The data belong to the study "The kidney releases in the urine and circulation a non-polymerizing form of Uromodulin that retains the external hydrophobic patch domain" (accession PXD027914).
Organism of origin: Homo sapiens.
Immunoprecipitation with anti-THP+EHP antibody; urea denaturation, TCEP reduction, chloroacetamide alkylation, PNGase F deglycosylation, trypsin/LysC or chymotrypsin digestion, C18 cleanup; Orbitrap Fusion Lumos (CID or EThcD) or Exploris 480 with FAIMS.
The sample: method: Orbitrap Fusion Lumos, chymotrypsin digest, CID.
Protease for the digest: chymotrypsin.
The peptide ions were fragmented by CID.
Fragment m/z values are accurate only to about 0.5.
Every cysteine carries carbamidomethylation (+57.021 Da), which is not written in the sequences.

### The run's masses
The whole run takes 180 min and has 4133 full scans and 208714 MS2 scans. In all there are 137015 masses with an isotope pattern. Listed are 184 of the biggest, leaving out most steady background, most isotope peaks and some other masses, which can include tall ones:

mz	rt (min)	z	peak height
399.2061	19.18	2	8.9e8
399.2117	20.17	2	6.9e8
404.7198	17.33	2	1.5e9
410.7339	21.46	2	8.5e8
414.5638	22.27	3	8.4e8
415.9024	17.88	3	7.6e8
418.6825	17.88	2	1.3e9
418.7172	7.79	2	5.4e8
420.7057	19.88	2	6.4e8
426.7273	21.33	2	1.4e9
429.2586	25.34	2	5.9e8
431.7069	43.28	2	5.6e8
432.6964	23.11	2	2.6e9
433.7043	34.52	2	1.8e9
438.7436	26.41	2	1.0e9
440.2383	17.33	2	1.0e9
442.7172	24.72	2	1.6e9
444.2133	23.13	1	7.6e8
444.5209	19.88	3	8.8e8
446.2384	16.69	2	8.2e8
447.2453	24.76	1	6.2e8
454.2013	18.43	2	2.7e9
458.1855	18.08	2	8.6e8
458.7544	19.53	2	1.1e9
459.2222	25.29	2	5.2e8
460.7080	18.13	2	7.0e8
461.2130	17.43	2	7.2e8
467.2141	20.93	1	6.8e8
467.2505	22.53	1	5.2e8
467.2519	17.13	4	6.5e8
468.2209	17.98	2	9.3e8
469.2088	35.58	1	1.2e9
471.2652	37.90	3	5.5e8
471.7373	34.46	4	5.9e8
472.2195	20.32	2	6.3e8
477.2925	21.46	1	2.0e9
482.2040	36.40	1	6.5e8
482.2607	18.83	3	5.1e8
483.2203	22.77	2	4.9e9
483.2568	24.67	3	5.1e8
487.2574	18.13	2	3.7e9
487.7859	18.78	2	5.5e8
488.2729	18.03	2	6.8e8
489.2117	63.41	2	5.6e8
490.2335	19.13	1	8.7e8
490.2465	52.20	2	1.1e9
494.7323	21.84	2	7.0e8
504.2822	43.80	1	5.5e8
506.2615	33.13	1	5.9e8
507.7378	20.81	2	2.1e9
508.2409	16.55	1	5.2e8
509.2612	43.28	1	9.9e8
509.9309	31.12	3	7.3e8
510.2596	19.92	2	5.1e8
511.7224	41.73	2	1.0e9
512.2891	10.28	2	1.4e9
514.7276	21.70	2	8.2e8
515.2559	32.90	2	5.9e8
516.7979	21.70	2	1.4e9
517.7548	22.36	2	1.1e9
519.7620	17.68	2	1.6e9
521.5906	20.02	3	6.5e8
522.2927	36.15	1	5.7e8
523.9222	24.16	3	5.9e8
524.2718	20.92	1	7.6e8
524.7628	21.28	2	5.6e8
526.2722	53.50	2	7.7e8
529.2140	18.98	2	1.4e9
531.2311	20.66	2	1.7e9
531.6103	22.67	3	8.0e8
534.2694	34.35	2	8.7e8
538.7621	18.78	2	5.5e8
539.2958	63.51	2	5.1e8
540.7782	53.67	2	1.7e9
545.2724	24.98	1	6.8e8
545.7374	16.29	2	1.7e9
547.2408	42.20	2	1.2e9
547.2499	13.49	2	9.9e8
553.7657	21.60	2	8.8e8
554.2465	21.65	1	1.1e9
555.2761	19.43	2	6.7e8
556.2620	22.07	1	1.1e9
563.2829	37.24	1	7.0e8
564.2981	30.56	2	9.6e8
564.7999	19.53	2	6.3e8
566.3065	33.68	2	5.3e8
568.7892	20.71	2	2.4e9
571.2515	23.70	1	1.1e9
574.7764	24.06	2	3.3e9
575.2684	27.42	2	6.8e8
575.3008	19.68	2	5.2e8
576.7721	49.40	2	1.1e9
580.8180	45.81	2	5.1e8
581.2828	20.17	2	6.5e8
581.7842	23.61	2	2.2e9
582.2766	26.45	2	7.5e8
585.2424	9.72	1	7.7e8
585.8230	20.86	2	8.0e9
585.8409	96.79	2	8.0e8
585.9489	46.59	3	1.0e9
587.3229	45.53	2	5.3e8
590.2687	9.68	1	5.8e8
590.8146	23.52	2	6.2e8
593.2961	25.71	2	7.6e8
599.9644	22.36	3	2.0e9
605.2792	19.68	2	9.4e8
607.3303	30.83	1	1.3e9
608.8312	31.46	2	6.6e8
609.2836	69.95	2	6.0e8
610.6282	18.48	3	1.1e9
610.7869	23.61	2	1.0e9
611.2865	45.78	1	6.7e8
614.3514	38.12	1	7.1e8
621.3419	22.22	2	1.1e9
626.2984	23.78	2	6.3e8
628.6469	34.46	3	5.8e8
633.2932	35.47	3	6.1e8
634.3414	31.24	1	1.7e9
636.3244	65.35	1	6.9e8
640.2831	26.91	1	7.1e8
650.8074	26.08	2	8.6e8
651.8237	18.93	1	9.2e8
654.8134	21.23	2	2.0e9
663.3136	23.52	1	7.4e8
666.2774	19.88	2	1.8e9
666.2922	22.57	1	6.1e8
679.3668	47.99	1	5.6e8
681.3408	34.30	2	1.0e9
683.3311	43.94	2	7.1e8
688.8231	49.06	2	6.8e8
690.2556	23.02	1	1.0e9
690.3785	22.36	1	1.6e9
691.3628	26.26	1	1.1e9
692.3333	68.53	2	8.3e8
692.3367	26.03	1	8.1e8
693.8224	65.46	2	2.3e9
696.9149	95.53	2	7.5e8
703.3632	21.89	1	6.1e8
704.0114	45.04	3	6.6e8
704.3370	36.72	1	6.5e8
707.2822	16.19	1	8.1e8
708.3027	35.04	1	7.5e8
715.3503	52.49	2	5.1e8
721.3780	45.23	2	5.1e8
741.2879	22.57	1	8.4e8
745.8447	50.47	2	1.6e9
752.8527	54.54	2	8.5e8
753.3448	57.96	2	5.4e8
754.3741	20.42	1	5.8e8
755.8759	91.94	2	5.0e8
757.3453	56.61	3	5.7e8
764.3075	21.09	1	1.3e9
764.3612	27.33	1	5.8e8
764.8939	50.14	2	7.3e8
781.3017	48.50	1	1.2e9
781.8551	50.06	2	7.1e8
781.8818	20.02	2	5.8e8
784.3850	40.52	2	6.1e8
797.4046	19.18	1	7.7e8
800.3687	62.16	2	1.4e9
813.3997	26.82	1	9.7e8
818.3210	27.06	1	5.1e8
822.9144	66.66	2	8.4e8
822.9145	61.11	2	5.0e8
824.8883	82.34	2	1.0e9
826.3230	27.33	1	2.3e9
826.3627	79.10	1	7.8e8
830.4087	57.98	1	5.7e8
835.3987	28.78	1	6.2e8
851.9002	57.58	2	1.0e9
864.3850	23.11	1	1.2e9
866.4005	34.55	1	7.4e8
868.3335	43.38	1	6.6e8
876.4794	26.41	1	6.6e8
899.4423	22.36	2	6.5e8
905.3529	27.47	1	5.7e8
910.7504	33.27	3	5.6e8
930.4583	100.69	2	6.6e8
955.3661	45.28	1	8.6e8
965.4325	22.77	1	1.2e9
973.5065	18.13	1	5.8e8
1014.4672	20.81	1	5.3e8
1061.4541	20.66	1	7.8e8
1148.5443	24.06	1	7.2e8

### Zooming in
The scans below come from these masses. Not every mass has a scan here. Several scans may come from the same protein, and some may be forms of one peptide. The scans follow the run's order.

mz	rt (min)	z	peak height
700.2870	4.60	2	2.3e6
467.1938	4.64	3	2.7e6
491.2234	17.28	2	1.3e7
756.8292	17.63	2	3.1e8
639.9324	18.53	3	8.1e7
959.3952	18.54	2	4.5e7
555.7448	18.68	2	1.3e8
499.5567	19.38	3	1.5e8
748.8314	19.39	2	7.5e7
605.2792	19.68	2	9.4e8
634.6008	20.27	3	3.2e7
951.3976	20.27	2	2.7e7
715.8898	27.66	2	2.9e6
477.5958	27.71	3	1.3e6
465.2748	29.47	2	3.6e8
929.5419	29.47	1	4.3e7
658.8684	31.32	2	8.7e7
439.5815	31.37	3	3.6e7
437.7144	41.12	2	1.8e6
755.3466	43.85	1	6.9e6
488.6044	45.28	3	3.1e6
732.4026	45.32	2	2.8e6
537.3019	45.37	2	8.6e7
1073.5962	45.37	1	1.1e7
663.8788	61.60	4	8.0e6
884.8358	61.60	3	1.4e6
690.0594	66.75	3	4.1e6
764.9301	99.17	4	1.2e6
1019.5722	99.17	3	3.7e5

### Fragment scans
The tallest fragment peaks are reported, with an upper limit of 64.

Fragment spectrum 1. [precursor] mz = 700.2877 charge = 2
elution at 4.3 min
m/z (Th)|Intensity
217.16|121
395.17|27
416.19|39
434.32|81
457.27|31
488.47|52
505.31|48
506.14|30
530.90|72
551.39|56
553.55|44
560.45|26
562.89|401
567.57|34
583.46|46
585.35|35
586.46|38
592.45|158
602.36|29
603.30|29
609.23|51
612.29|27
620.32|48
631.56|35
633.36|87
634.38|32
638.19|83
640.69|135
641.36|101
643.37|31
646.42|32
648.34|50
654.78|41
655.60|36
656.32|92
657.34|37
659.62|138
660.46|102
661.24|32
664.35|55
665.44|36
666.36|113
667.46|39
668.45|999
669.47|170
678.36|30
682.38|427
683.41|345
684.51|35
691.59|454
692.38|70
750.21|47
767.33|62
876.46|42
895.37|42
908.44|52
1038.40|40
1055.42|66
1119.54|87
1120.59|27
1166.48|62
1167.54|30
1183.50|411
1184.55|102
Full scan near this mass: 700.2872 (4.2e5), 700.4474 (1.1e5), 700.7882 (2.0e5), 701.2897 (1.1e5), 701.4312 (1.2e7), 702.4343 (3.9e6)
Explained peaks:
| m/z | ion |
|---|---|
| 217.16 | y_2 +PT |
| 505.31 | y_4 +CK |
| 633.36 | y_5 +K |
| 876.46 | y_7 +NE |
| 562.89 | y_9++ +TM(+15.99) |
| 638.19 | b_5 |
| 767.33 | b_6 +E |
| 895.37 | b_7 +K |
| 1055.42 | b_8 +C |
| 1183.50 | b_9 +K |
| 592.45 | b_9++ |
| 750.21 | b_6-NH3 |
| 1038.40 | b_8-NH3 |
| 1166.48 | b_9-NH3 |
| 691.59 | precursor-H2O++ |
| 634.38 | y_5 iso1 |
| 1167.54 | b_9-NH3 iso1 |
| 1184.55 | b_9 iso1 |
Candidates, best first:
1) CDTM(+15.99)NEKCKPT: 99%
Source protein: Uromodulin (UMOD, P07911)

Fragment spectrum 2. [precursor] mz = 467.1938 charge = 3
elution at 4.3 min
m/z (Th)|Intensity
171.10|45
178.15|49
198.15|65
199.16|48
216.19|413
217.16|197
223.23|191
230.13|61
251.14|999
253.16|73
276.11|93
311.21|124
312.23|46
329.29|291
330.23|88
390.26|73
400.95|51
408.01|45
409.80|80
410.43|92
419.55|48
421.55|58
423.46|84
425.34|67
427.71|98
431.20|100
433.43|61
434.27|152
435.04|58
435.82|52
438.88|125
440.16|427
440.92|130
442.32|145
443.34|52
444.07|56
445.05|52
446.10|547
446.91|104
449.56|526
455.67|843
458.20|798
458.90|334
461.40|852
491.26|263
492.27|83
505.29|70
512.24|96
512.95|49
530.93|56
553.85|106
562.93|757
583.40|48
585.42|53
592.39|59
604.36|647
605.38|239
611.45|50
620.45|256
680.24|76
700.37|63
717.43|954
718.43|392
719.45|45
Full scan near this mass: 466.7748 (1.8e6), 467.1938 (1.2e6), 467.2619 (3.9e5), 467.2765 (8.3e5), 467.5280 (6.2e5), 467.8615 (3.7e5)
The same neutral mass as scan 1, at another charge and at about the same time. Shared peaks include scan 1's b_9++, y_4 and y_9++.
Explained peaks:
| m/z | ion |
|---|---|
| 505.29 | y_4 |
| 438.88 | y_7++ +NEK |
| 512.24 | y_8++ +M(+15.99) |
| 562.93 | y_9++ +T |
| 620.45 | y_10++ +D |
| 276.11 | b_2 +CD |
| 592.39 | b_9++ |
| 427.71 | b_10+++ +P |
| 461.40 | precursor-H2O+++ |
Candidates, best first:
1) CDTM(+15.99)NEKCKPT: 99%
Source protein: Uromodulin (UMOD, P07911)

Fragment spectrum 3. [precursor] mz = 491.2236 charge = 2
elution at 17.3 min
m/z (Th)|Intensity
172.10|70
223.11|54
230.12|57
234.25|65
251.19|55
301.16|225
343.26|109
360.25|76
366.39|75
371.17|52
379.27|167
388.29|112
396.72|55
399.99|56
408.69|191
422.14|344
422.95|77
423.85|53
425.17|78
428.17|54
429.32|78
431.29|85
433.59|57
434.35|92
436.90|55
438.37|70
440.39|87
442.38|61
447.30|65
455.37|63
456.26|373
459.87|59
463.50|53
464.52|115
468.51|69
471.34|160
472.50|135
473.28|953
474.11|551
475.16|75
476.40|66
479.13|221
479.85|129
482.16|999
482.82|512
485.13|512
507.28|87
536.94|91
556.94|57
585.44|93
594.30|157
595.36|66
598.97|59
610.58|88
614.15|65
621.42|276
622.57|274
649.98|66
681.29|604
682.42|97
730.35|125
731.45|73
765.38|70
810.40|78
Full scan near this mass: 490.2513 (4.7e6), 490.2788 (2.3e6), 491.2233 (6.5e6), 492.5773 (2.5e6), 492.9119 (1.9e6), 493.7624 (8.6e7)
Explained peaks:
| m/z | ion |
|---|---|
| 379.27 | y_3 +GRF |
| 507.28 | y_4 +Q |
| 594.30 | y_5 +S |
| 681.29 | y_6 +S |
| 810.40 | y_7 +E |
| 434.35 | y_8++ +G |
| 172.10 | b_2 +NG |
| 301.16 | b_3 +E |
| 388.29 | b_4 +S |
| 408.69 | b_8++ |
| 371.17 | b_4-NH3 |
| 482.16 | precursor-H2O++ |
| 595.36 | y_5 iso1 |
| 682.42 | y_6 iso1 |
Candidates, best first:
1) NGESSQGRF: 99%
Source protein: Uromodulin (UMOD, P07911)

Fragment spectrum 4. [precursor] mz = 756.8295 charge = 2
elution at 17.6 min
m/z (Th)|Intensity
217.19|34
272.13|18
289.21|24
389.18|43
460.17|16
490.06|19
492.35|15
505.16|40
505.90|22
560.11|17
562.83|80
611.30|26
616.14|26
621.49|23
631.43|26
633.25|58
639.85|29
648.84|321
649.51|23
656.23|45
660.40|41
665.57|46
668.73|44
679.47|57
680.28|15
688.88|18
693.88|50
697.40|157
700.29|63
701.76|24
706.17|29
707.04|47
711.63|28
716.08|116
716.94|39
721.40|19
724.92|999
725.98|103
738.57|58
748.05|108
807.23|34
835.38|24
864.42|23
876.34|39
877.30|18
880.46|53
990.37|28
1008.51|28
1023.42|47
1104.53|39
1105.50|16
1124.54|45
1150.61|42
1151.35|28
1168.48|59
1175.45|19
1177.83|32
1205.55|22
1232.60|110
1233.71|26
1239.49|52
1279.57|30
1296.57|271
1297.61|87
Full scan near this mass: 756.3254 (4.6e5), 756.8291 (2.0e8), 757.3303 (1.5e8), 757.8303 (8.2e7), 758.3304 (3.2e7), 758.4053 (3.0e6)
Compared with scan 1, this peptide measures about 113.08 Da heavier. Shared peaks include that scan's y_2, y_5 and y_9++. Moved by the same mass, divided by the ion's charge: that scan's b_6 to 880.46 (b_7 here), b_7 to 1008.51 (b_8 here), b_8 to 1168.48 (b_9 here), b_9 to 1296.57 (b_10 here), b_9++ to 648.84 (b_10++ here).
Explained peaks:
| m/z | ion |
|---|---|
| 217.19 | y_2 +PT |
| 633.25 | y_5 +KCK |
| 1023.42 | y_8 +M(+15.99)NE |
| 1124.54 | y_9 +T |
| 562.83 | y_9++ |
| 1239.49 | y_10 +D |
| 700.29 | y_11++ +C |
| 389.18 | b_3 +LCD |
| 880.46 | b_7 |
| 1008.51 | b_8 +K |
| 1168.48 | b_9 +C |
| 1296.57 | b_10 +K |
| 648.84 | b_10++ |
| 697.40 | b_11++ +P |
| 990.37 | b_8-H2O |
| 1151.35 | b_9-NH3 |
| 1279.57 | b_10-NH3 |
| 748.05 | precursor-H2O++ |
| 1297.61 | b_10 iso1 |
Candidates, best first:
1) LCDTM(+15.99)NEKCKPT: 99%
Source protein: Uromodulin (UMOD, P07911)

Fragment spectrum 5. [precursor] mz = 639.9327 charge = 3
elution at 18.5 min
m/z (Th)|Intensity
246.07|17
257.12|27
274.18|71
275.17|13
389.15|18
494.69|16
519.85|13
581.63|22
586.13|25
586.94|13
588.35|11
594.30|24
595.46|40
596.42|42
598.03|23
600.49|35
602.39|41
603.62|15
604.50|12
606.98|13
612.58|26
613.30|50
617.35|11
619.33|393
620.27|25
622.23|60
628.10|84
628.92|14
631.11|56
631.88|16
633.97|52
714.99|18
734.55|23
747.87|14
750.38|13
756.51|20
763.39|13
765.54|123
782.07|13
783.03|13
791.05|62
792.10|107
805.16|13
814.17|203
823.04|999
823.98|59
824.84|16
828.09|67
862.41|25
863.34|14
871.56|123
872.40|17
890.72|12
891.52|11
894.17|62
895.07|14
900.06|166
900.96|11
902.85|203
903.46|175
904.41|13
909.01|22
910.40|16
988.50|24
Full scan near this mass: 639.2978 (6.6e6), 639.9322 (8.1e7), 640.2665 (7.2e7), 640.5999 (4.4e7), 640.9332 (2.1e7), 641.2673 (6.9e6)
Relative to scan 4, the neutral mass is about 405.13 Da heavier. Moved by the same mass, divided by the ion's charge: scan 4's b_11++ to 900.06 (b_15++ here), y_2 to 622.23 (y_6 here), y_9++ to 765.54 (y_13++ here), y_11++ to 902.85 (y_15++ here).
Explained peaks:
| m/z | ion |
|---|---|
| 622.23 | y_6 |
| 765.54 | y_13++ |
| 823.04 | y_14++ +D |
| 902.85 | y_15++ +C |
| 274.18 | b_2 +LC |
| 828.09 | b_13++ |
| 871.56 | b_14++ +S |
| 900.06 | b_15++ +G |
| 619.33 | b_5-H2O |
| 814.17 | y_14-H2O++ or y_14-NH3++ |
| 620.27 | b_5-H2O iso1 |
Candidates, best first:
1) LCDTM(+15.99)NEKCKPTCSGT: 99%
Source protein: Uromodulin (UMOD, P07911)

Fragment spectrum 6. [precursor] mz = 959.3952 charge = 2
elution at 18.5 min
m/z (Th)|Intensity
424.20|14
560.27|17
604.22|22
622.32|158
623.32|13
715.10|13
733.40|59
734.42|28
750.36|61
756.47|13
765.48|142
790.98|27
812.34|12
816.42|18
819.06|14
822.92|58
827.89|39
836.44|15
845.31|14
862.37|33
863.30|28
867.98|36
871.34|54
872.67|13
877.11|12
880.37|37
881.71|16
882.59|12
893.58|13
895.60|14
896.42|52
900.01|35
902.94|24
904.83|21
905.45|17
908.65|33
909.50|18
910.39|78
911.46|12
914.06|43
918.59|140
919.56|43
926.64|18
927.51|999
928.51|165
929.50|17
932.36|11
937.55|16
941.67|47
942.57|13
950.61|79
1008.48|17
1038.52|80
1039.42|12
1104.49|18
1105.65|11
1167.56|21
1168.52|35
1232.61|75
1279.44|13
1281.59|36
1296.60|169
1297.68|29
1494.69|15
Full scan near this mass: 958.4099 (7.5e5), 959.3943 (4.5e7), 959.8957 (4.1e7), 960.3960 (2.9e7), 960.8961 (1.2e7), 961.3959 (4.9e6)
Same neutral mass as scan 5, at another charge and at about the same time. The peaks in common include scan 5's b_13++, y_6, y_13++, y_14++ and y_15++.
Explained peaks:
| m/z | ion |
|---|---|
| 424.20 | y_4 |
| 622.32 | y_6 +PT |
| 750.36 | y_7 +K |
| 910.39 | y_8 +C |
| 1038.52 | y_9 +K |
| 1167.56 | y_10 +E |
| 1281.59 | y_11 +N |
| 765.48 | y_13++ +TM(+15.99) |
| 822.92 | y_14++ +D |
| 902.94 | y_15++ +C |
| 880.37 | b_7 |
| 1008.48 | b_8 +K |
| 1168.52 | b_9 +C |
| 1296.60 | b_10 +K |
| 1494.69 | b_12 +PT |
| 827.89 | b_13++ +C |
| 604.22 | y_6-H2O |
| 862.37 | b_7-H2O |
| 950.61 | precursor-H2O++ |
| 623.32 | y_6 iso1 |
| 911.46 | y_8 iso1 |
| 1039.42 | y_9 iso1 |
| 1297.68 | b_10 iso1 |
Candidates, best first:
1) LCDTM(+15.99)NEKCKPTCSGT: 99%
Source protein: Uromodulin (UMOD, P07911)

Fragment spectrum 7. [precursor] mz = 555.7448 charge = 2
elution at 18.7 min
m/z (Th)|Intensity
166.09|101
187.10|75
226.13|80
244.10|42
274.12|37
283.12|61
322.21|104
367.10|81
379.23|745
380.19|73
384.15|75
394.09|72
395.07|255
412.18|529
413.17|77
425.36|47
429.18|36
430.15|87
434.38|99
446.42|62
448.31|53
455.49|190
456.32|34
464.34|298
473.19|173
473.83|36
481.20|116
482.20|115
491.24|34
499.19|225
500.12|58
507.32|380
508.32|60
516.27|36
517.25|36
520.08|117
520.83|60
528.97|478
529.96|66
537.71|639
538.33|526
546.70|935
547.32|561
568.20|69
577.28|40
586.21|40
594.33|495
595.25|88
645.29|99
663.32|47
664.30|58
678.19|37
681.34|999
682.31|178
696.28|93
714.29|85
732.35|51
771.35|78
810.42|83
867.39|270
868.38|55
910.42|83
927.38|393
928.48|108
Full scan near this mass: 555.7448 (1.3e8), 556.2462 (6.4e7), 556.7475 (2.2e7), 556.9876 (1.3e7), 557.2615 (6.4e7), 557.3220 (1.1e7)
Relative to scan 3, the neutral mass is about 129.04 Da heavier. Recurring here: that scan's y_3, y_4, y_5, y_6, y_7 and y_8++. Moved by the same mass, divided by the ion's charge: that scan's b_3 to 430.15 (b_4 here), b_4 to 517.25 (b_5 here), b_8++ to 473.19 (b_9++ here).
Explained peaks:
| m/z | ion |
|---|---|
| 166.09 | y_1 +F |
| 322.21 | y_2 +R |
| 379.23 | y_3 +G |
| 507.32 | y_4 +Q |
| 594.33 | y_5 +S |
| 681.34 | y_6 +S |
| 810.42 | y_7 +E |
| 867.39 | y_8 +G |
| 434.38 | y_8++ |
| 491.24 | y_9++ +N |
| 244.10 | b_2 +EN |
| 430.15 | b_4 +GE |
| 517.25 | b_5 +S |
| 732.35 | b_7 +SQ |
| 473.19 | b_9++ +GR |
| 577.28 | y_5-NH3 |
| 663.32 | y_6-H2O |
| 664.30 | y_6-NH3 |
| 226.13 | b_2-H2O |
| 283.12 | b_3-H2O |
| 412.18 | b_4-H2O |
| 499.19 | b_5-H2O |
| 586.21 | b_6-H2O |
| 714.29 | b_7-H2O |
| 771.35 | b_8-H2O |
| 927.38 | b_9-H2O |
| 546.70 | precursor-H2O++ |
| 380.19 | y_3 iso1 |
| 508.32 | y_4 iso1 |
| 595.25 | y_5 iso1 |
| 682.31 | y_6 iso1 |
| 868.38 | y_8 iso1 |
| 928.48 | b_9-H2O iso1 |
Candidates, best first:
1) ENGESSQGRF: 99%
Source protein: Uromodulin (UMOD, P07911)

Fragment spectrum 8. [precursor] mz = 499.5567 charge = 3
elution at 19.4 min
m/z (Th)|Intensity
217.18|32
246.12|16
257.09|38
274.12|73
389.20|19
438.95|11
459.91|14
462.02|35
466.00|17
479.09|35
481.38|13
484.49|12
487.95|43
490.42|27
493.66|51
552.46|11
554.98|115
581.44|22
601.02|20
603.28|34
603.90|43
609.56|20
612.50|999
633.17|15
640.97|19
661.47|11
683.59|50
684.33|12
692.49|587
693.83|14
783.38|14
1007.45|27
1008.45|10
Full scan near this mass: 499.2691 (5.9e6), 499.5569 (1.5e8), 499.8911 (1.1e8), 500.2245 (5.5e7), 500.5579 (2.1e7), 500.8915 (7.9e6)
Against scan 4, this peptide measures about 16.00 Da lighter. Recurring here: scan 4's b_3 and y_2. Moved by the same mass, divided by the ion's charge: that scan's y_8 to 1007.45, y_9++ to 554.98, y_11++ to 692.49.
Explained peaks:
| m/z | ion |
|---|---|
| 217.18 | y_2 +PT |
| 1007.45 | y_8 |
| 554.98 | y_9++ +T |
| 612.50 | y_10++ +D |
| 692.49 | y_11++ +C |
| 462.02 | y_11+++ |
| 274.12 | b_2 +LC |
| 389.20 | b_3 +D |
| 257.09 | b_2-NH3 |
| 487.95 | b_8-H2O++ |
| 493.66 | precursor-H2O+++ |
| 1008.45 | y_8 iso1 |
Candidates, best first:
1) LCDTMNEKCKPT: 99%
Source protein: Uromodulin (UMOD, P07911)

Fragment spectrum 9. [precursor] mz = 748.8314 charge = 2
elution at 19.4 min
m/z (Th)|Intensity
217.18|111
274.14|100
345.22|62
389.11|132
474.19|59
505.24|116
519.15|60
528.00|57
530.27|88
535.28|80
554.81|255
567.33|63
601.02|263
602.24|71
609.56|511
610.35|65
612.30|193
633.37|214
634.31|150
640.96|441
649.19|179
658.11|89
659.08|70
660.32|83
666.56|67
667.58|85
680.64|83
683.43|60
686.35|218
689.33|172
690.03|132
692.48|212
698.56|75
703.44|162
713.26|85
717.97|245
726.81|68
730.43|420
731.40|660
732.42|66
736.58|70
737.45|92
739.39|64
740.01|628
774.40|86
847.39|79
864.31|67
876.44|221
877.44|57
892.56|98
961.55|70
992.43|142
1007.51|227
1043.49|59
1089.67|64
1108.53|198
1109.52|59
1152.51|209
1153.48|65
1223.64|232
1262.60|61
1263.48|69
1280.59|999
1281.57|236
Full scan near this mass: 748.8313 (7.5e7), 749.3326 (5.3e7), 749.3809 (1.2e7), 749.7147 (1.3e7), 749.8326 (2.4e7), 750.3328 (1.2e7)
Same neutral mass as scan 8, in a different charge state and at about the same time. Recurring here: scan 8's b_2, b_3, y_2, y_8, y_9++, y_10++ and y_11++.
Explained peaks:
| m/z | ion |
|---|---|
| 217.18 | y_2 +PT |
| 345.22 | y_3 +K |
| 505.24 | y_4 +C |
| 633.37 | y_5 +K |
| 876.44 | y_7 +NE |
| 1007.51 | y_8 +M |
| 1108.53 | y_9 +T |
| 554.81 | y_9++ |
| 1223.64 | y_10 +D |
| 612.30 | y_10++ |
| 692.48 | y_11++ +C |
| 274.14 | b_2 +LC |
| 389.11 | b_3 +D |
| 864.31 | b_7 |
| 992.43 | b_8 +K |
| 1152.51 | b_9 +C |
| 1280.59 | b_10 +K |
| 640.96 | b_10++ |
| 689.33 | b_11++ +P |
| 683.43 | y_11-H2O++ |
| 847.39 | b_7-NH3 |
| 1262.60 | b_10-H2O |
| 1263.48 | b_10-NH3 |
| 740.01 | precursor-H2O++ |
| 877.44 | y_7 iso1 |
| 1109.52 | y_9 iso1 |
| 1153.48 | b_9 iso1 |
| 1281.57 | b_10 iso1 |
Candidates, best first:
1) LCDTMNEKCKPT: 99%
Source protein: Uromodulin (UMOD, P07911)

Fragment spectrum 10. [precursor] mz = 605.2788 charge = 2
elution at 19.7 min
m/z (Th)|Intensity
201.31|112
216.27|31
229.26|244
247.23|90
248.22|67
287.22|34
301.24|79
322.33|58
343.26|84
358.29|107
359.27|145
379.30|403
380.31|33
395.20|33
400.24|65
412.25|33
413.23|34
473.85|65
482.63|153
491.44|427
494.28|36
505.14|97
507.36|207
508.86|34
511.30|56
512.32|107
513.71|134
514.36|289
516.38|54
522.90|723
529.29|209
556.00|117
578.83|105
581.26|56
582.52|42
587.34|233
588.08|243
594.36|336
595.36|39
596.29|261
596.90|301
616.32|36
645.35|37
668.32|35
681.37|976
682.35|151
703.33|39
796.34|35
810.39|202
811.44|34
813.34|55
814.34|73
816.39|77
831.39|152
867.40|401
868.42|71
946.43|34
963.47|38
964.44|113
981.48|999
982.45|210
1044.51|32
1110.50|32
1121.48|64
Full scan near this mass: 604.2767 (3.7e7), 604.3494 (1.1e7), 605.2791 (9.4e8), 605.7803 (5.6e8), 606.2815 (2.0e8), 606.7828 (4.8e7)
Compared with scan 7, this peptide measures about 99.07 Da heavier. Shared peaks include that scan's y_2, y_3, y_4, y_5, y_6, y_7, y_8 and y_9++. Moved by the same mass, divided by the ion's charge: that scan's b_2 to 343.26 (b_3 here), b_4 to 529.29 (b_5 here), b_5 to 616.32 (b_6 here), b_7 to 831.39 (b_8 here), b_9++ to 522.90 (b_10++ here).
Explained peaks:
| m/z | ion |
|---|---|
| 322.33 | y_2 +RF |
| 379.30 | y_3 +G |
| 507.36 | y_4 +Q |
| 594.36 | y_5 +S |
| 681.37 | y_6 +S |
| 810.39 | y_7 +E |
| 867.40 | y_8 +G |
| 981.48 | y_9 +N |
| 491.44 | y_9++ |
| 1110.50 | y_10 +E |
| 556.00 | y_10++ |
| 229.26 | b_2 +VE |
| 343.26 | b_3 +N |
| 400.24 | b_4 +G |
| 529.29 | b_5 +E |
| 616.32 | b_6 +S |
| 703.33 | b_7 +S |
| 831.39 | b_8 +Q |
| 1044.51 | b_10 +GR |
| 522.90 | b_10++ |
| 963.47 | y_9-H2O |
| 964.44 | y_9-NH3 |
| 511.30 | b_5-H2O |
| 512.32 | b_5-NH3 |
| 813.34 | b_8-H2O |
| 814.34 | b_8-NH3 |
| 201.31 | a_2 |
| 596.29 | precursor-H2O++ |
| 380.31 | y_3 iso1 |
| 595.36 | y_5 iso1 |
| 682.35 | y_6 iso1 |
| 811.44 | y_7 iso1 |
| 868.42 | y_8 iso1 |
| 982.45 | y_9 iso1 |
Candidates, best first:
1) VENGESSQGRF: 99%
Source protein: Uromodulin (UMOD, P07911)

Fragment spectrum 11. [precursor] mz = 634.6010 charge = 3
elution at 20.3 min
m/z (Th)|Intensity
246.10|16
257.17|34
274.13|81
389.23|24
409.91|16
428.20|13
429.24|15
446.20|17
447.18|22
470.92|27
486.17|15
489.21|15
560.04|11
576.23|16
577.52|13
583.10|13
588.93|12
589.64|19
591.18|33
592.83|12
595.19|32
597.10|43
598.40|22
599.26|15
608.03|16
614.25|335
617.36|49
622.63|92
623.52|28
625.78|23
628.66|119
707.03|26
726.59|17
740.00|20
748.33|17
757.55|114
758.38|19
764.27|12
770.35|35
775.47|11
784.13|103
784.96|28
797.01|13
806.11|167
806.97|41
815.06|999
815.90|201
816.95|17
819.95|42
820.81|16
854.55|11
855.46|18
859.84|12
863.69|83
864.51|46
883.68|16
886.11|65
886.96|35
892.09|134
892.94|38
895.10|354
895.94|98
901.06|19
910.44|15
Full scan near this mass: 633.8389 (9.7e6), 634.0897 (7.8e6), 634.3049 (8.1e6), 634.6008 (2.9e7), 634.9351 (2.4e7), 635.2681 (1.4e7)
Relative to scan 6, this peptide measures about 15.99 Da lighter. The peaks in common include that scan's y_6. Shifted by that mass, divided by the ion's charge: scan 6's b_13++ to 819.95, y_13++ to 757.55, y_14++ to 815.06, y_15++ to 895.10.
Explained peaks:
| m/z | ion |
|---|---|
| 622.63 | y_6 |
| 707.03 | y_12++ |
| 757.55 | y_13++ +T |
| 815.06 | y_14++ +D |
| 895.10 | y_15++ +C |
| 274.13 | b_2 +LC |
| 389.23 | b_3 +D |
| 819.95 | b_13++ |
| 863.69 | b_14++ +S |
| 892.09 | b_15++ +G |
| 806.11 | y_14-H2O++ |
| 886.11 | y_15-H2O++ |
| 628.66 | precursor-H2O+++ |
| 623.52 | y_6 iso1 |
Candidates, best first:
1) LCDTMNEKCKPTCSGT: 99%
Source protein: Uromodulin (UMOD, P07911)

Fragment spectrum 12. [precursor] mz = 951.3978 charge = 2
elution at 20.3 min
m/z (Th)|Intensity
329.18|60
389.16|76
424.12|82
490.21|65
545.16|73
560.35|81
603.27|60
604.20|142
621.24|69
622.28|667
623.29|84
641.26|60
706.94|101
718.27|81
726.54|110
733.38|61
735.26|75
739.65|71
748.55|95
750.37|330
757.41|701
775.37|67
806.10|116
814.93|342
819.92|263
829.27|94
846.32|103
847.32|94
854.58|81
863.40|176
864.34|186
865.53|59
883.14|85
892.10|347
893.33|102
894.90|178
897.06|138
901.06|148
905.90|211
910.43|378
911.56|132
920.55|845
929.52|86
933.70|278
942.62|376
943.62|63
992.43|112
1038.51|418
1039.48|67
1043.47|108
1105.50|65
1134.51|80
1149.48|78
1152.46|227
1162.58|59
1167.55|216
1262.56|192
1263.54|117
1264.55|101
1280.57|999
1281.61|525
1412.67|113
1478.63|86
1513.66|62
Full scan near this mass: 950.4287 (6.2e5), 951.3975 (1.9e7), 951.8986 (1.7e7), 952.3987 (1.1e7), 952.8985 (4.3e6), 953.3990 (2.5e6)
Same neutral mass as scan 11, at another charge and at about the same time. Recurring here: scan 11's b_13++, b_14++, b_15++, y_6, y_12++, y_13++, y_14++ and y_15++.
Explained peaks:
| m/z | ion |
|---|---|
| 424.12 | y_4 |
| 622.28 | y_6 +PT |
| 750.37 | y_7 +K |
| 910.43 | y_8 +C |
| 1038.51 | y_9 +K |
| 1167.55 | y_10 +E |
| 1281.61 | y_11 +N |
| 641.26 | y_11++ |
| 1412.67 | y_12 +M |
| 706.94 | y_12++ |
| 1513.66 | y_13 +T |
| 757.41 | y_13++ |
| 814.93 | y_14++ +D |
| 894.90 | y_15++ +C |
| 389.16 | b_3 +LCD |
| 490.21 | b_4 +T |
| 621.24 | b_5 +M |
| 735.26 | b_6 +N |
| 864.34 | b_7 +E |
| 992.43 | b_8 +K |
| 1152.46 | b_9 +C |
| 1280.57 | b_10 +K |
| 1478.63 | b_12 +PT |
| 819.92 | b_13++ +C |
| 863.40 | b_14++ +S |
| 892.10 | b_15++ +G |
| 733.38 | y_7-NH3 |
| 1149.48 | y_10-H2O |
| 748.55 | y_13-H2O++ |
| 806.10 | y_14-H2O++ |
| 603.27 | b_5-H2O |
| 718.27 | b_6-NH3 |
| 846.32 | b_7-H2O |
| 1134.51 | b_9-H2O |
| 1262.56 | b_10-H2O |
| 604.20 | y_6-H2O or b_5-NH3 |
| 942.62 | precursor-H2O++ |
| 623.29 | y_6 iso1 |
| 865.53 | b_7 iso1 |
| 911.56 | y_8 iso1 |
| 1039.48 | y_9 iso1 |
Candidates, best first:
1) LCDTMNEKCKPTCSGT: 99%
Source protein: Uromodulin (UMOD, P07911)

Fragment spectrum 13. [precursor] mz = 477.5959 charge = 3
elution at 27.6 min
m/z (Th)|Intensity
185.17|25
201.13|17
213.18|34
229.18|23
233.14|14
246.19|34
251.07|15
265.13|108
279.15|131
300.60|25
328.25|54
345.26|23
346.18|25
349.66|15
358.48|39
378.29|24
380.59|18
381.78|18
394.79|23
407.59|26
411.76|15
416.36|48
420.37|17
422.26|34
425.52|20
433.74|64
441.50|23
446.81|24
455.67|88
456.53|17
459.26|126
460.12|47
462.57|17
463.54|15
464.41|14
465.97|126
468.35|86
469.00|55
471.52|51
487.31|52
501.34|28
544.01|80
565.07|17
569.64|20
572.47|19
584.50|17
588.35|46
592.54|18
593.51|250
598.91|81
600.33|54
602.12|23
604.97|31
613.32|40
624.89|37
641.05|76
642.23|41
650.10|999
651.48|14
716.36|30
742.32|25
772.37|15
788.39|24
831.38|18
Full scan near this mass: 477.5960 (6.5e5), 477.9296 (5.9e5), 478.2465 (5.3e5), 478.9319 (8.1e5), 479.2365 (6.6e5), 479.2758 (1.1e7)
Explained peaks:
| m/z | ion |
|---|---|
| 246.19 | y_2 +LN |
| 345.26 | y_3 +V |
| 501.34 | y_4 +R |
| 588.35 | y_5 +S |
| 716.36 | y_6 +Q |
| 416.36 | y_7++ +D |
| 487.31 | b_5 |
| 600.33 | b_6 +I |
| 422.26 | b_8++ +DQ |
| 465.97 | b_9++ +S |
| 544.01 | b_10++ +R |
| 593.51 | b_11++ +V |
| 650.10 | b_12++ +L |
| 229.18 | y_2-NH3 |
| 328.25 | y_3-NH3 |
| 459.26 | a_5 |
Candidates, best first:
1) RSGSVIDQSRVLN: 99%
Source protein: Uromodulin (UMOD, P07911)

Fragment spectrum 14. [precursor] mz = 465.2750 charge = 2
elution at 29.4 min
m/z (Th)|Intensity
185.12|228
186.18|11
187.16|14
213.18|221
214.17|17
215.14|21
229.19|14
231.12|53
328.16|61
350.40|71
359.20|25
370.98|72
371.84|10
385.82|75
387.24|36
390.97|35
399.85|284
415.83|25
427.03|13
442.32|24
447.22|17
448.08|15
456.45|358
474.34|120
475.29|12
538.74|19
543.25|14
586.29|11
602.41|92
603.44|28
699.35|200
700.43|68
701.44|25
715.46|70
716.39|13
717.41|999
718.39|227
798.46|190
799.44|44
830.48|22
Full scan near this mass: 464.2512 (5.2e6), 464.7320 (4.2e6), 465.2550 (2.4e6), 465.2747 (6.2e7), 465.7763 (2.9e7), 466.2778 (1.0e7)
Explained peaks:
| m/z | ion |
|---|---|
| 231.12 | y_2 +VL |
| 387.24 | y_3 +R |
| 474.34 | y_4 +S |
| 602.41 | y_5 +Q |
| 717.41 | y_6 +D |
| 359.20 | y_6++ |
| 830.48 | y_7 +I |
| 415.83 | y_7++ |
| 213.18 | b_2 +VI |
| 328.16 | b_3 +D |
| 543.25 | b_5 +QS |
| 699.35 | b_6 +R |
| 798.46 | b_7 +V |
| 399.85 | b_7++ |
| 185.12 | a_2 |
| 456.45 | precursor-H2O++ |
| 475.29 | y_4 iso1 |
| 603.44 | y_5 iso1 |
| 718.39 | y_6 iso1 |
| 799.44 | b_7 iso1 |
Candidates, best first:
1) VIDQSRVL: 99%
Source protein: Uromodulin (UMOD, P07911)

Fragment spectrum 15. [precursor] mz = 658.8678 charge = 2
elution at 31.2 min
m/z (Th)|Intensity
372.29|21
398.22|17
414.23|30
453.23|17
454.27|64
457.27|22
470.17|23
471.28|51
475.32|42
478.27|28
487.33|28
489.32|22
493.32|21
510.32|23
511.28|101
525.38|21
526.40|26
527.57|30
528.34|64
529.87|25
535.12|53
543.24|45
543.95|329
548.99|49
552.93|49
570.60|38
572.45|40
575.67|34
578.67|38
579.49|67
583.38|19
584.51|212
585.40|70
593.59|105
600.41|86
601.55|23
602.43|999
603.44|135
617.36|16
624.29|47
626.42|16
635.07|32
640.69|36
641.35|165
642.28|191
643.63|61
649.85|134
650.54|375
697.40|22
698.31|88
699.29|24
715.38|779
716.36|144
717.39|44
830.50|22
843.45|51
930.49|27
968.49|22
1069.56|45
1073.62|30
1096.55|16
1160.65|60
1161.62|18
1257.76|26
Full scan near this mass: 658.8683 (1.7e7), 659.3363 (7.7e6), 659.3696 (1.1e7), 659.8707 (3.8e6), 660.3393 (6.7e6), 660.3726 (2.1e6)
Against scan 13, the neutral mass is about 114.04 Da lighter. The peaks in common include scan 13's b_5, b_6, b_10++ and b_11++. Shifted by that mass: scan 13's y_6 to 602.43 (y_5 here).
Explained peaks:
| m/z | ion |
|---|---|
| 602.43 | y_5 |
| 830.50 | y_7 +ID |
| 1073.62 | y_10 +GSV |
| 1160.65 | y_11 +S |
| 487.33 | b_5 |
| 600.41 | b_6 +I |
| 715.38 | b_7 +D |
| 843.45 | b_8 +Q |
| 930.49 | b_9 +S |
| 543.95 | b_10++ +R |
| 593.59 | b_11++ +V |
| 457.27 | y_4-NH3 |
| 470.17 | b_5-NH3 |
| 583.38 | b_6-NH3 |
| 697.40 | b_7-H2O |
| 698.31 | b_7-NH3 |
| 1069.56 | b_10-NH3 |
| 584.51 | b_11-H2O++ or y_5-H2O |
| 649.85 | precursor-H2O++ |
| 601.55 | b_6 iso1 |
| 603.44 | y_5 iso1 |
| 699.29 | b_7-NH3 iso1 |
| 716.36 | b_7 iso1 |
| 1161.62 | y_11 iso1 |
Candidates, best first:
1) RSGSVIDQSRVL: 99%
Source protein: Uromodulin (UMOD, P07911)

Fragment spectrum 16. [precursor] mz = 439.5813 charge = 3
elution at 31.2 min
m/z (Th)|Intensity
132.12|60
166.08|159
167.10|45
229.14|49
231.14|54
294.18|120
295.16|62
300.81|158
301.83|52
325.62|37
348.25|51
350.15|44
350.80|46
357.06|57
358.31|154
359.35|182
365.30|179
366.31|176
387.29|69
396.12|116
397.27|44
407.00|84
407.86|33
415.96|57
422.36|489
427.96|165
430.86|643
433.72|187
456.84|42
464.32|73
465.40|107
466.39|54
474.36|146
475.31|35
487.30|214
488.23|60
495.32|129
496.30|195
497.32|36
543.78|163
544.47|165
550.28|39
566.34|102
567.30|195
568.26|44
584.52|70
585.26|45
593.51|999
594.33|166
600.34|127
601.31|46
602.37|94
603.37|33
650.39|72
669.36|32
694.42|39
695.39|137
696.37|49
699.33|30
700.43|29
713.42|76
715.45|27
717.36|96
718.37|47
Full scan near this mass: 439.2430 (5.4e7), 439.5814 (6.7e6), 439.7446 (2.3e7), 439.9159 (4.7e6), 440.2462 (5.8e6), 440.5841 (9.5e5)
Same neutral mass as scan 15, in a different charge state and at about the same time. Shared peaks include that scan's b_5, b_6, b_7, b_10++, b_11++ and y_5.
Explained peaks:
| m/z | ion |
|---|---|
| 132.12 | y_1 +L |
| 231.14 | y_2 +V |
| 387.29 | y_3 +R |
| 474.36 | y_4 +S |
| 602.37 | y_5 +Q |
| 717.36 | y_6 +D |
| 359.35 | y_6++ |
| 415.96 | y_7++ +I |
| 465.40 | y_8++ +V |
| 487.30 | b_5 |
| 600.34 | b_6 +I |
| 300.81 | b_6++ |
| 715.45 | b_7 +D |
| 358.31 | b_7++ |
| 422.36 | b_8++ +Q |
| 543.78 | b_10++ +SR |
| 593.51 | b_11++ +V |
| 396.12 | b_11+++ |
| 433.72 | precursor-H2O+++ |
| 475.31 | y_4 iso1 |
| 488.23 | b_5 iso1 |
| 601.31 | b_6 iso1 |
| 603.37 | y_5 iso1 |
| 718.37 | y_6 iso1 |
Candidates, best first:
1) RSGSVIDQSRVL: 99%
Source protein: Uromodulin (UMOD, P07911)

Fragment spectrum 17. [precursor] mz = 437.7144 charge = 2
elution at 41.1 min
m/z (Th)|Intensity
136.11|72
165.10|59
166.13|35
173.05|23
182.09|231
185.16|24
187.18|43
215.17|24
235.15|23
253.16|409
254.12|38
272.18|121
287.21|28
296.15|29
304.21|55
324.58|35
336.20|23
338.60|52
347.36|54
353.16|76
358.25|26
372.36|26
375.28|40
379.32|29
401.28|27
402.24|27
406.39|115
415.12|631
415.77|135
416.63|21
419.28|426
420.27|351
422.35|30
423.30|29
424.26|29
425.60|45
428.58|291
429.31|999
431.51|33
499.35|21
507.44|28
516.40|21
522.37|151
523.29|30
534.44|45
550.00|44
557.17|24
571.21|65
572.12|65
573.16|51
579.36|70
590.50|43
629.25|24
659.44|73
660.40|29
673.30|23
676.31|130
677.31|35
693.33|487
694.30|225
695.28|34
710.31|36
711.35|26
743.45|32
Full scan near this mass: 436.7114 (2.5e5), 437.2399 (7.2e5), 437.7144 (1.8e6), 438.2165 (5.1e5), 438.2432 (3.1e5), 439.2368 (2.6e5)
Explained peaks:
| m/z | ion |
|---|---|
| 182.09 | y_1 +Y |
| 296.15 | y_2 +N |
| 353.16 | y_3 +G |
| 571.21 | y_5 +FA |
| 304.21 | b_2 +FR |
| 522.37 | b_4 +FA |
| 579.36 | b_5 +G |
| 693.33 | b_6 +N |
| 710.31 | y_6-NH3 |
| 287.21 | b_2-NH3 |
| 676.31 | b_6-NH3 |
| 428.58 | precursor-H2O++ |
| 136.11 | imm. Y |
| 523.29 | b_4 iso1 |
| 677.31 | b_6-NH3 iso1 |
| 694.30 | b_6 iso1 |
Candidates, best first:
1) FRFAGNY: 99%
Source protein: Uromodulin (UMOD, P07911)

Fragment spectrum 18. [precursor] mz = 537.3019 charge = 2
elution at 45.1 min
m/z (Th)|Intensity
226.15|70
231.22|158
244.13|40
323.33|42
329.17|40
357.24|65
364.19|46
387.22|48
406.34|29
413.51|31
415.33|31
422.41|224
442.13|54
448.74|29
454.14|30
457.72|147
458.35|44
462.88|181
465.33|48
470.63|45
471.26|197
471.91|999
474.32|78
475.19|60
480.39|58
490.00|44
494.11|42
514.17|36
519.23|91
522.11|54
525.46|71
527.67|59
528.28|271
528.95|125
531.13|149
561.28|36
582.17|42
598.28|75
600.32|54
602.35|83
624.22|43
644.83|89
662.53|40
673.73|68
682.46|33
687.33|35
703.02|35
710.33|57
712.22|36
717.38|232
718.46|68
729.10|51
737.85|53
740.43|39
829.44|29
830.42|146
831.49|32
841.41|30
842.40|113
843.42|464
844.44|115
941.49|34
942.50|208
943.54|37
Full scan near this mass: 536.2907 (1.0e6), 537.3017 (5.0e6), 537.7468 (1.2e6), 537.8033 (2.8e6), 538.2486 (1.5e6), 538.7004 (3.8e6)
Compared with scan 14, this peptide measures about 144.05 Da heavier. Shared peaks include that scan's y_2, y_3, y_4, y_5, y_6 and y_7. Shifted by that mass, divided by the ion's charge: scan 14's b_2 to 357.24 (b_4 here), b_5 to 687.33 (b_7 here), b_6 to 843.42 (b_8 here), b_7 to 942.50 (b_9 here), b_7++ to 471.91 (b_9++ here).
Explained peaks:
| m/z | ion |
|---|---|
| 231.22 | y_2 +VL |
| 387.22 | y_3 +R |
| 474.32 | y_4 +S |
| 602.35 | y_5 +Q |
| 717.38 | y_6 +D |
| 830.42 | y_7 +I |
| 244.13 | b_3 +GSV |
| 357.24 | b_4 +I |
| 600.32 | b_6 +DQ |
| 687.33 | b_7 +S |
| 843.42 | b_8 +R |
| 422.41 | b_8++ |
| 942.50 | b_9 +V |
| 471.91 | b_9++ |
| 226.15 | b_3-H2O |
| 454.14 | b_5-H2O |
| 329.17 | a_4 |
| 528.28 | precursor-H2O++ |
| 718.46 | y_6 iso1 |
| 831.49 | y_7 iso1 |
| 844.44 | b_8 iso1 |
| 943.54 | b_9 iso1 |
Candidates, best first:
1) GSVIDQSRVL: 99%
Source protein: Uromodulin (UMOD, P07911)

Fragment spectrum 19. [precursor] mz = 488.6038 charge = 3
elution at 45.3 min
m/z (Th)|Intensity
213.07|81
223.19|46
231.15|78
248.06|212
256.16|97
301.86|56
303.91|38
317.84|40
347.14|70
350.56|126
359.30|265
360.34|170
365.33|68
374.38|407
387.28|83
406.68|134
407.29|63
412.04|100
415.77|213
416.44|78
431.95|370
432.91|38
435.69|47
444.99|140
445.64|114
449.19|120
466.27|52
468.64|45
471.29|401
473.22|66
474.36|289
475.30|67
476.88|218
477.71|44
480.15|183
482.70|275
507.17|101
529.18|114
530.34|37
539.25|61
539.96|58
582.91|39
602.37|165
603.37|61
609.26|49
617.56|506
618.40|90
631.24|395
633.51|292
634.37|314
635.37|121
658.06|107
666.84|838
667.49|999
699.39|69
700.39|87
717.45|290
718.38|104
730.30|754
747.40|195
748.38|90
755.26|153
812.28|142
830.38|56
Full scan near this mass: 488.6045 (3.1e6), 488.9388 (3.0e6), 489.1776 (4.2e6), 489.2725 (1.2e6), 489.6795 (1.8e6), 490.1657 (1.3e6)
Compared with scan 16, this peptide measures about 147.07 Da heavier. Shared peaks include scan 16's y_2, y_3, y_4, y_5, y_6, y_6++ and y_7++. Shifted by that mass, divided by the ion's charge: that scan's b_5 to 634.37 (b_6 here), b_6 to 747.40 (b_7 here), b_6++ to 374.38 (b_7++ here), b_7++ to 431.95 (b_8++ here), b_10++ to 617.56 (b_11++ here).
Explained peaks:
| m/z | ion |
|---|---|
| 231.15 | y_2 +VL |
| 387.28 | y_3 +R |
| 474.36 | y_4 +S |
| 602.37 | y_5 +Q |
| 301.86 | y_5++ |
| 717.45 | y_6 +D |
| 359.30 | y_6++ |
| 830.38 | y_7 +I |
| 415.77 | y_7++ |
| 634.37 | b_6 |
| 317.84 | b_6++ |
| 747.40 | b_7 +I |
| 374.38 | b_7++ |
| 431.95 | b_8++ +D |
| 539.25 | b_10++ +QS |
| 617.56 | b_11++ +R |
| 666.84 | b_12++ +V |
| 699.39 | y_6-H2O |
| 700.39 | y_6-NH3 |
| 658.06 | b_12-H2O++ |
| 482.70 | precursor-H2O+++ |
| 475.30 | y_4 iso1 |
| 603.37 | y_5 iso1 |
| 635.37 | b_6 iso1 |
| 718.38 | y_6 iso1 |
| 748.38 | b_7 iso1 |
Candidates, best first:
1) FRSGSVIDQSRVL: 99%
Source protein: Uromodulin (UMOD, P07911)

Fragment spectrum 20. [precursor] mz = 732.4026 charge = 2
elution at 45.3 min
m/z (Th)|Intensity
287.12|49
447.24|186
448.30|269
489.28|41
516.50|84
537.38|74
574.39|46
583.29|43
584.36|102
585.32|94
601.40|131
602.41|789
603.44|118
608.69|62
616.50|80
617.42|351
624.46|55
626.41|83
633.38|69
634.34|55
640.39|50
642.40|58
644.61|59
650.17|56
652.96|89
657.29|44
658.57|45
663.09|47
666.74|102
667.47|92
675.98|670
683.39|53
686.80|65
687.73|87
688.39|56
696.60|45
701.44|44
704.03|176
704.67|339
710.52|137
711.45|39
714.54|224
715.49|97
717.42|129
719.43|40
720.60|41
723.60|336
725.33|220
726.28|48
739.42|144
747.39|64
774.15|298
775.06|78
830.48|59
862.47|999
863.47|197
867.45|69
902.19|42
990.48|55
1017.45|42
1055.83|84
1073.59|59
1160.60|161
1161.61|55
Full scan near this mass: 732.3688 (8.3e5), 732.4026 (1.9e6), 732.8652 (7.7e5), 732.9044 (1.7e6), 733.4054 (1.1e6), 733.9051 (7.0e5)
Same neutral mass as scan 19, in a different charge state and at about the same time. Recurring here: scan 19's b_6, b_7, y_5, y_6 and y_7.
Explained peaks:
| m/z | ion |
|---|---|
| 602.41 | y_5 |
| 717.42 | y_6 +D |
| 830.48 | y_7 +I |
| 1073.59 | y_10 +GSV |
| 537.38 | y_10++ |
| 1160.60 | y_11 +S |
| 448.30 | b_4 |
| 634.34 | b_6 +SV |
| 747.39 | b_7 +I |
| 862.47 | b_8 +D |
| 990.48 | b_9 +Q |
| 584.36 | y_5-H2O |
| 287.12 | b_2-NH3 |
| 719.43 | a_7 |
| 617.42 | b_11++ or b_6-NH3 |
| 723.60 | precursor-H2O++ |
| 603.44 | y_5 iso1 |
| 863.47 | b_8 iso1 |
| 1161.61 | y_11 iso1 |
Candidates, best first:
1) FRSGSVIDQSRVL: 99%
Source protein: Uromodulin (UMOD, P07911)

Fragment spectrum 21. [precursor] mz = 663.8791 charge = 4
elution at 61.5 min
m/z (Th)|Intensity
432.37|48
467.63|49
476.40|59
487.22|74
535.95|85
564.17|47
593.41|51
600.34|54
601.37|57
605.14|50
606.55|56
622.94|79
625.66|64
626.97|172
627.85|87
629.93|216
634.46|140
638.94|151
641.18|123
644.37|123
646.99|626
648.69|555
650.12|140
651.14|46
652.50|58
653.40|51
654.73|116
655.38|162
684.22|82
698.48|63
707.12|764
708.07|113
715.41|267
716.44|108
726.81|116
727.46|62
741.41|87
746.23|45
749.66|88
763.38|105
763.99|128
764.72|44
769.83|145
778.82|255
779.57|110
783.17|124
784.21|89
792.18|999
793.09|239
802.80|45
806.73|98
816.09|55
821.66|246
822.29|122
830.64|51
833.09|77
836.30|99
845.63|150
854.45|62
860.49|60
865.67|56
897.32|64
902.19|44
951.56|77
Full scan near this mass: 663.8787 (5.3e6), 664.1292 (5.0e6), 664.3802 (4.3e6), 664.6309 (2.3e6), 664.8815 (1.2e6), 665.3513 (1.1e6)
Compared with scan 13, this peptide measures about 1221.72 Da heavier. Shared peaks include scan 13's b_5, b_6 and b_12++.
Explained peaks:
| m/z | ion |
|---|---|
| 860.49 | y_8 |
| 535.95 | y_10++ +PI |
| 646.99 | y_18+++ |
| 487.22 | b_5 |
| 600.34 | b_6 +I |
| 715.41 | b_7 +D |
| 650.12 | b_12++ |
| 707.12 | b_13++ +N |
| 763.38 | b_14++ +L |
| 792.18 | b_15++ +G |
| 741.41 | y_7-H2O |
| 716.44 | b_7 iso1 |
Candidates, best first:
1) RSGSVIDQSRVLNLGPITRKGVQAT: 99%
Source protein: Uromodulin (UMOD, P07911)

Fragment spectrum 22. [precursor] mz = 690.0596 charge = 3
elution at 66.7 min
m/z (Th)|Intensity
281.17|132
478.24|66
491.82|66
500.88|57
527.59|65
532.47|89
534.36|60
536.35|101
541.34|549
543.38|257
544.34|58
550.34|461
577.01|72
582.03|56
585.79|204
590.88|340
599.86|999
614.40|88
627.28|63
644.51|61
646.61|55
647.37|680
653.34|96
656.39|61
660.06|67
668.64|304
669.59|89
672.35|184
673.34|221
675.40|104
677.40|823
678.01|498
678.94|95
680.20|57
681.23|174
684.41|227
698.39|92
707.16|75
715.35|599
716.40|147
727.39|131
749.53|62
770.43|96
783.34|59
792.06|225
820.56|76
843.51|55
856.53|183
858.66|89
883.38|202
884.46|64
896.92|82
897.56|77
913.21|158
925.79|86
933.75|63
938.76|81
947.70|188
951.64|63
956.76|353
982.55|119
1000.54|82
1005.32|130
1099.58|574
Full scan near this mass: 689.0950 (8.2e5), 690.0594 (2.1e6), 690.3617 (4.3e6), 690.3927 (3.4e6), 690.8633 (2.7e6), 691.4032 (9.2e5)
Compared with scan 21, the neutral mass is about 584.33 Da lighter. Shared peaks include that scan's b_7, b_13++ and b_15++.
Explained peaks:
| m/z | ion |
|---|---|
| 543.38 | y_5 |
| 656.39 | y_6 +L |
| 770.43 | y_7 +N |
| 883.38 | y_8 +L |
| 982.55 | y_9 +V |
| 491.82 | y_9++ |
| 677.40 | y_12++ +QSR |
| 913.21 | y_17++ |
| 956.76 | y_18++ +S |
| 715.35 | b_7 |
| 843.51 | b_8 +Q |
| 707.16 | b_13++ |
| 792.06 | b_15++ +LG |
| 896.92 | b_17++ +PI |
| 947.70 | b_18++ or y_18-H2O++ |
| 544.34 | y_5 iso1 |
| 716.40 | b_7 iso1 |
Candidates, best first:
1) RSGSVIDQSRVLNLGPITR: 99%
Source protein: Uromodulin (UMOD, P07911)

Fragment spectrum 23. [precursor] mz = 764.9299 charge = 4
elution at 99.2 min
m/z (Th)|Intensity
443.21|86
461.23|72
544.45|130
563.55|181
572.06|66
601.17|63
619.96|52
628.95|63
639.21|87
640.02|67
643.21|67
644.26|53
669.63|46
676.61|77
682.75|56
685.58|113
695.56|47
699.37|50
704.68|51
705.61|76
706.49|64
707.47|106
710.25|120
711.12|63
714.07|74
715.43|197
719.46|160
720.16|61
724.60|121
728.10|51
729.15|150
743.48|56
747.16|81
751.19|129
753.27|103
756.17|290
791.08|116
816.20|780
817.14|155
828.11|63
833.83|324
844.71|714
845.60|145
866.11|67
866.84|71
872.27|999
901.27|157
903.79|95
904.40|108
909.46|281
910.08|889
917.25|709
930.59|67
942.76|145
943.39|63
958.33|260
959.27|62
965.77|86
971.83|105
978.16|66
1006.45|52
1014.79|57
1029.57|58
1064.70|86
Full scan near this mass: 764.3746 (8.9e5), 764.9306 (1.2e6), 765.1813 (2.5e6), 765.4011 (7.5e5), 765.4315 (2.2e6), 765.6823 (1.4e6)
Explained peaks:
| m/z | ion |
|---|---|
| 751.19 | y_7 |
| 816.20 | y_15++ |
| 544.45 | y_15+++ |
| 844.71 | y_16++ +G |
| 901.27 | y_17++ +L |
| 958.33 | y_18++ +N |
| 639.21 | y_18+++ |
| 1014.79 | y_19++ +L |
| 791.08 | y_22+++ +SRV |
| 833.83 | y_23+++ +Q |
| 872.27 | y_24+++ +D |
| 942.76 | y_26+++ +VI |
| 971.83 | y_27+++ +S |
| 930.59 | b_9 |
| 1029.57 | b_10 +V |
| 685.58 | b_13++ +LNL |
| 714.07 | b_14++ +G |
Candidates, best first:
1) SGSVIDQSRVLNLGPITRKGVQATVSRAF: 99%
Source protein: Uromodulin (UMOD, P07911)

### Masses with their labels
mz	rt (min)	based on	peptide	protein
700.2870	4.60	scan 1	CDTM(+15.99)NEKCKPT	UMOD
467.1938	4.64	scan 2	CDTM(+15.99)NEKCKPT	UMOD
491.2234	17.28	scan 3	NGESSQGRF	UMOD
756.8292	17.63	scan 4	LCDTM(+15.99)NEKCKPT	UMOD
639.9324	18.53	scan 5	LCDTM(+15.99)NEKCKPTCSGT	UMOD
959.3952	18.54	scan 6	LCDTM(+15.99)NEKCKPTCSGT	UMOD
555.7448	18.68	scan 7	ENGESSQGRF	UMOD
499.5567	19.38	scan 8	LCDTMNEKCKPT	UMOD
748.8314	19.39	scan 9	LCDTMNEKCKPT	UMOD
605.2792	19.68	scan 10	VENGESSQGRF	UMOD
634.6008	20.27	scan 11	LCDTMNEKCKPTCSGT	UMOD
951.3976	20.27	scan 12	LCDTMNEKCKPTCSGT	UMOD
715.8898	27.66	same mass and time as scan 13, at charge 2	RSGSVIDQSRVLN	UMOD
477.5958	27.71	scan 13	RSGSVIDQSRVLN	UMOD
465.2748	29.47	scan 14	VIDQSRVL	UMOD
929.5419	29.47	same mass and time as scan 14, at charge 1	VIDQSRVL	UMOD
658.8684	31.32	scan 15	RSGSVIDQSRVL	UMOD
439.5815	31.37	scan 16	RSGSVIDQSRVL	UMOD
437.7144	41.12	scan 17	FRFAGNY	UMOD
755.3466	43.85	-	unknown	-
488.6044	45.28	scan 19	FRSGSVIDQSRVL	UMOD
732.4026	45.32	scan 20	FRSGSVIDQSRVL	UMOD
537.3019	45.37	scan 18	GSVIDQSRVL	UMOD
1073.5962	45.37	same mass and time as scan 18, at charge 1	GSVIDQSRVL	UMOD
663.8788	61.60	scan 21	RSGSVIDQSRVLNLGPITRKGVQAT	UMOD
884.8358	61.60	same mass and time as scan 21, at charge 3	RSGSVIDQSRVLNLGPITRKGVQAT	UMOD
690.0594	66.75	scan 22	RSGSVIDQSRVLNLGPITR	UMOD
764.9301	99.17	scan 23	SGSVIDQSRVLNLGPITRKGVQATVSRAF	UMOD
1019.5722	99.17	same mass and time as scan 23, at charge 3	SGSVIDQSRVLNLGPITRKGVQATVSRAF	UMOD

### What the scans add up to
- Scans 1, 2, 3, 4, 5, 6, 7, 8, 9, 10, 11, 12, 13, 14, 15, 16, 17, 18, 19, 20, 21, 22 and 23: 15 peptides of Uromodulin (UMOD, P07911). These scans cover residues 538-548, 553-559, 570-585 and 587-617 of its 640 residues.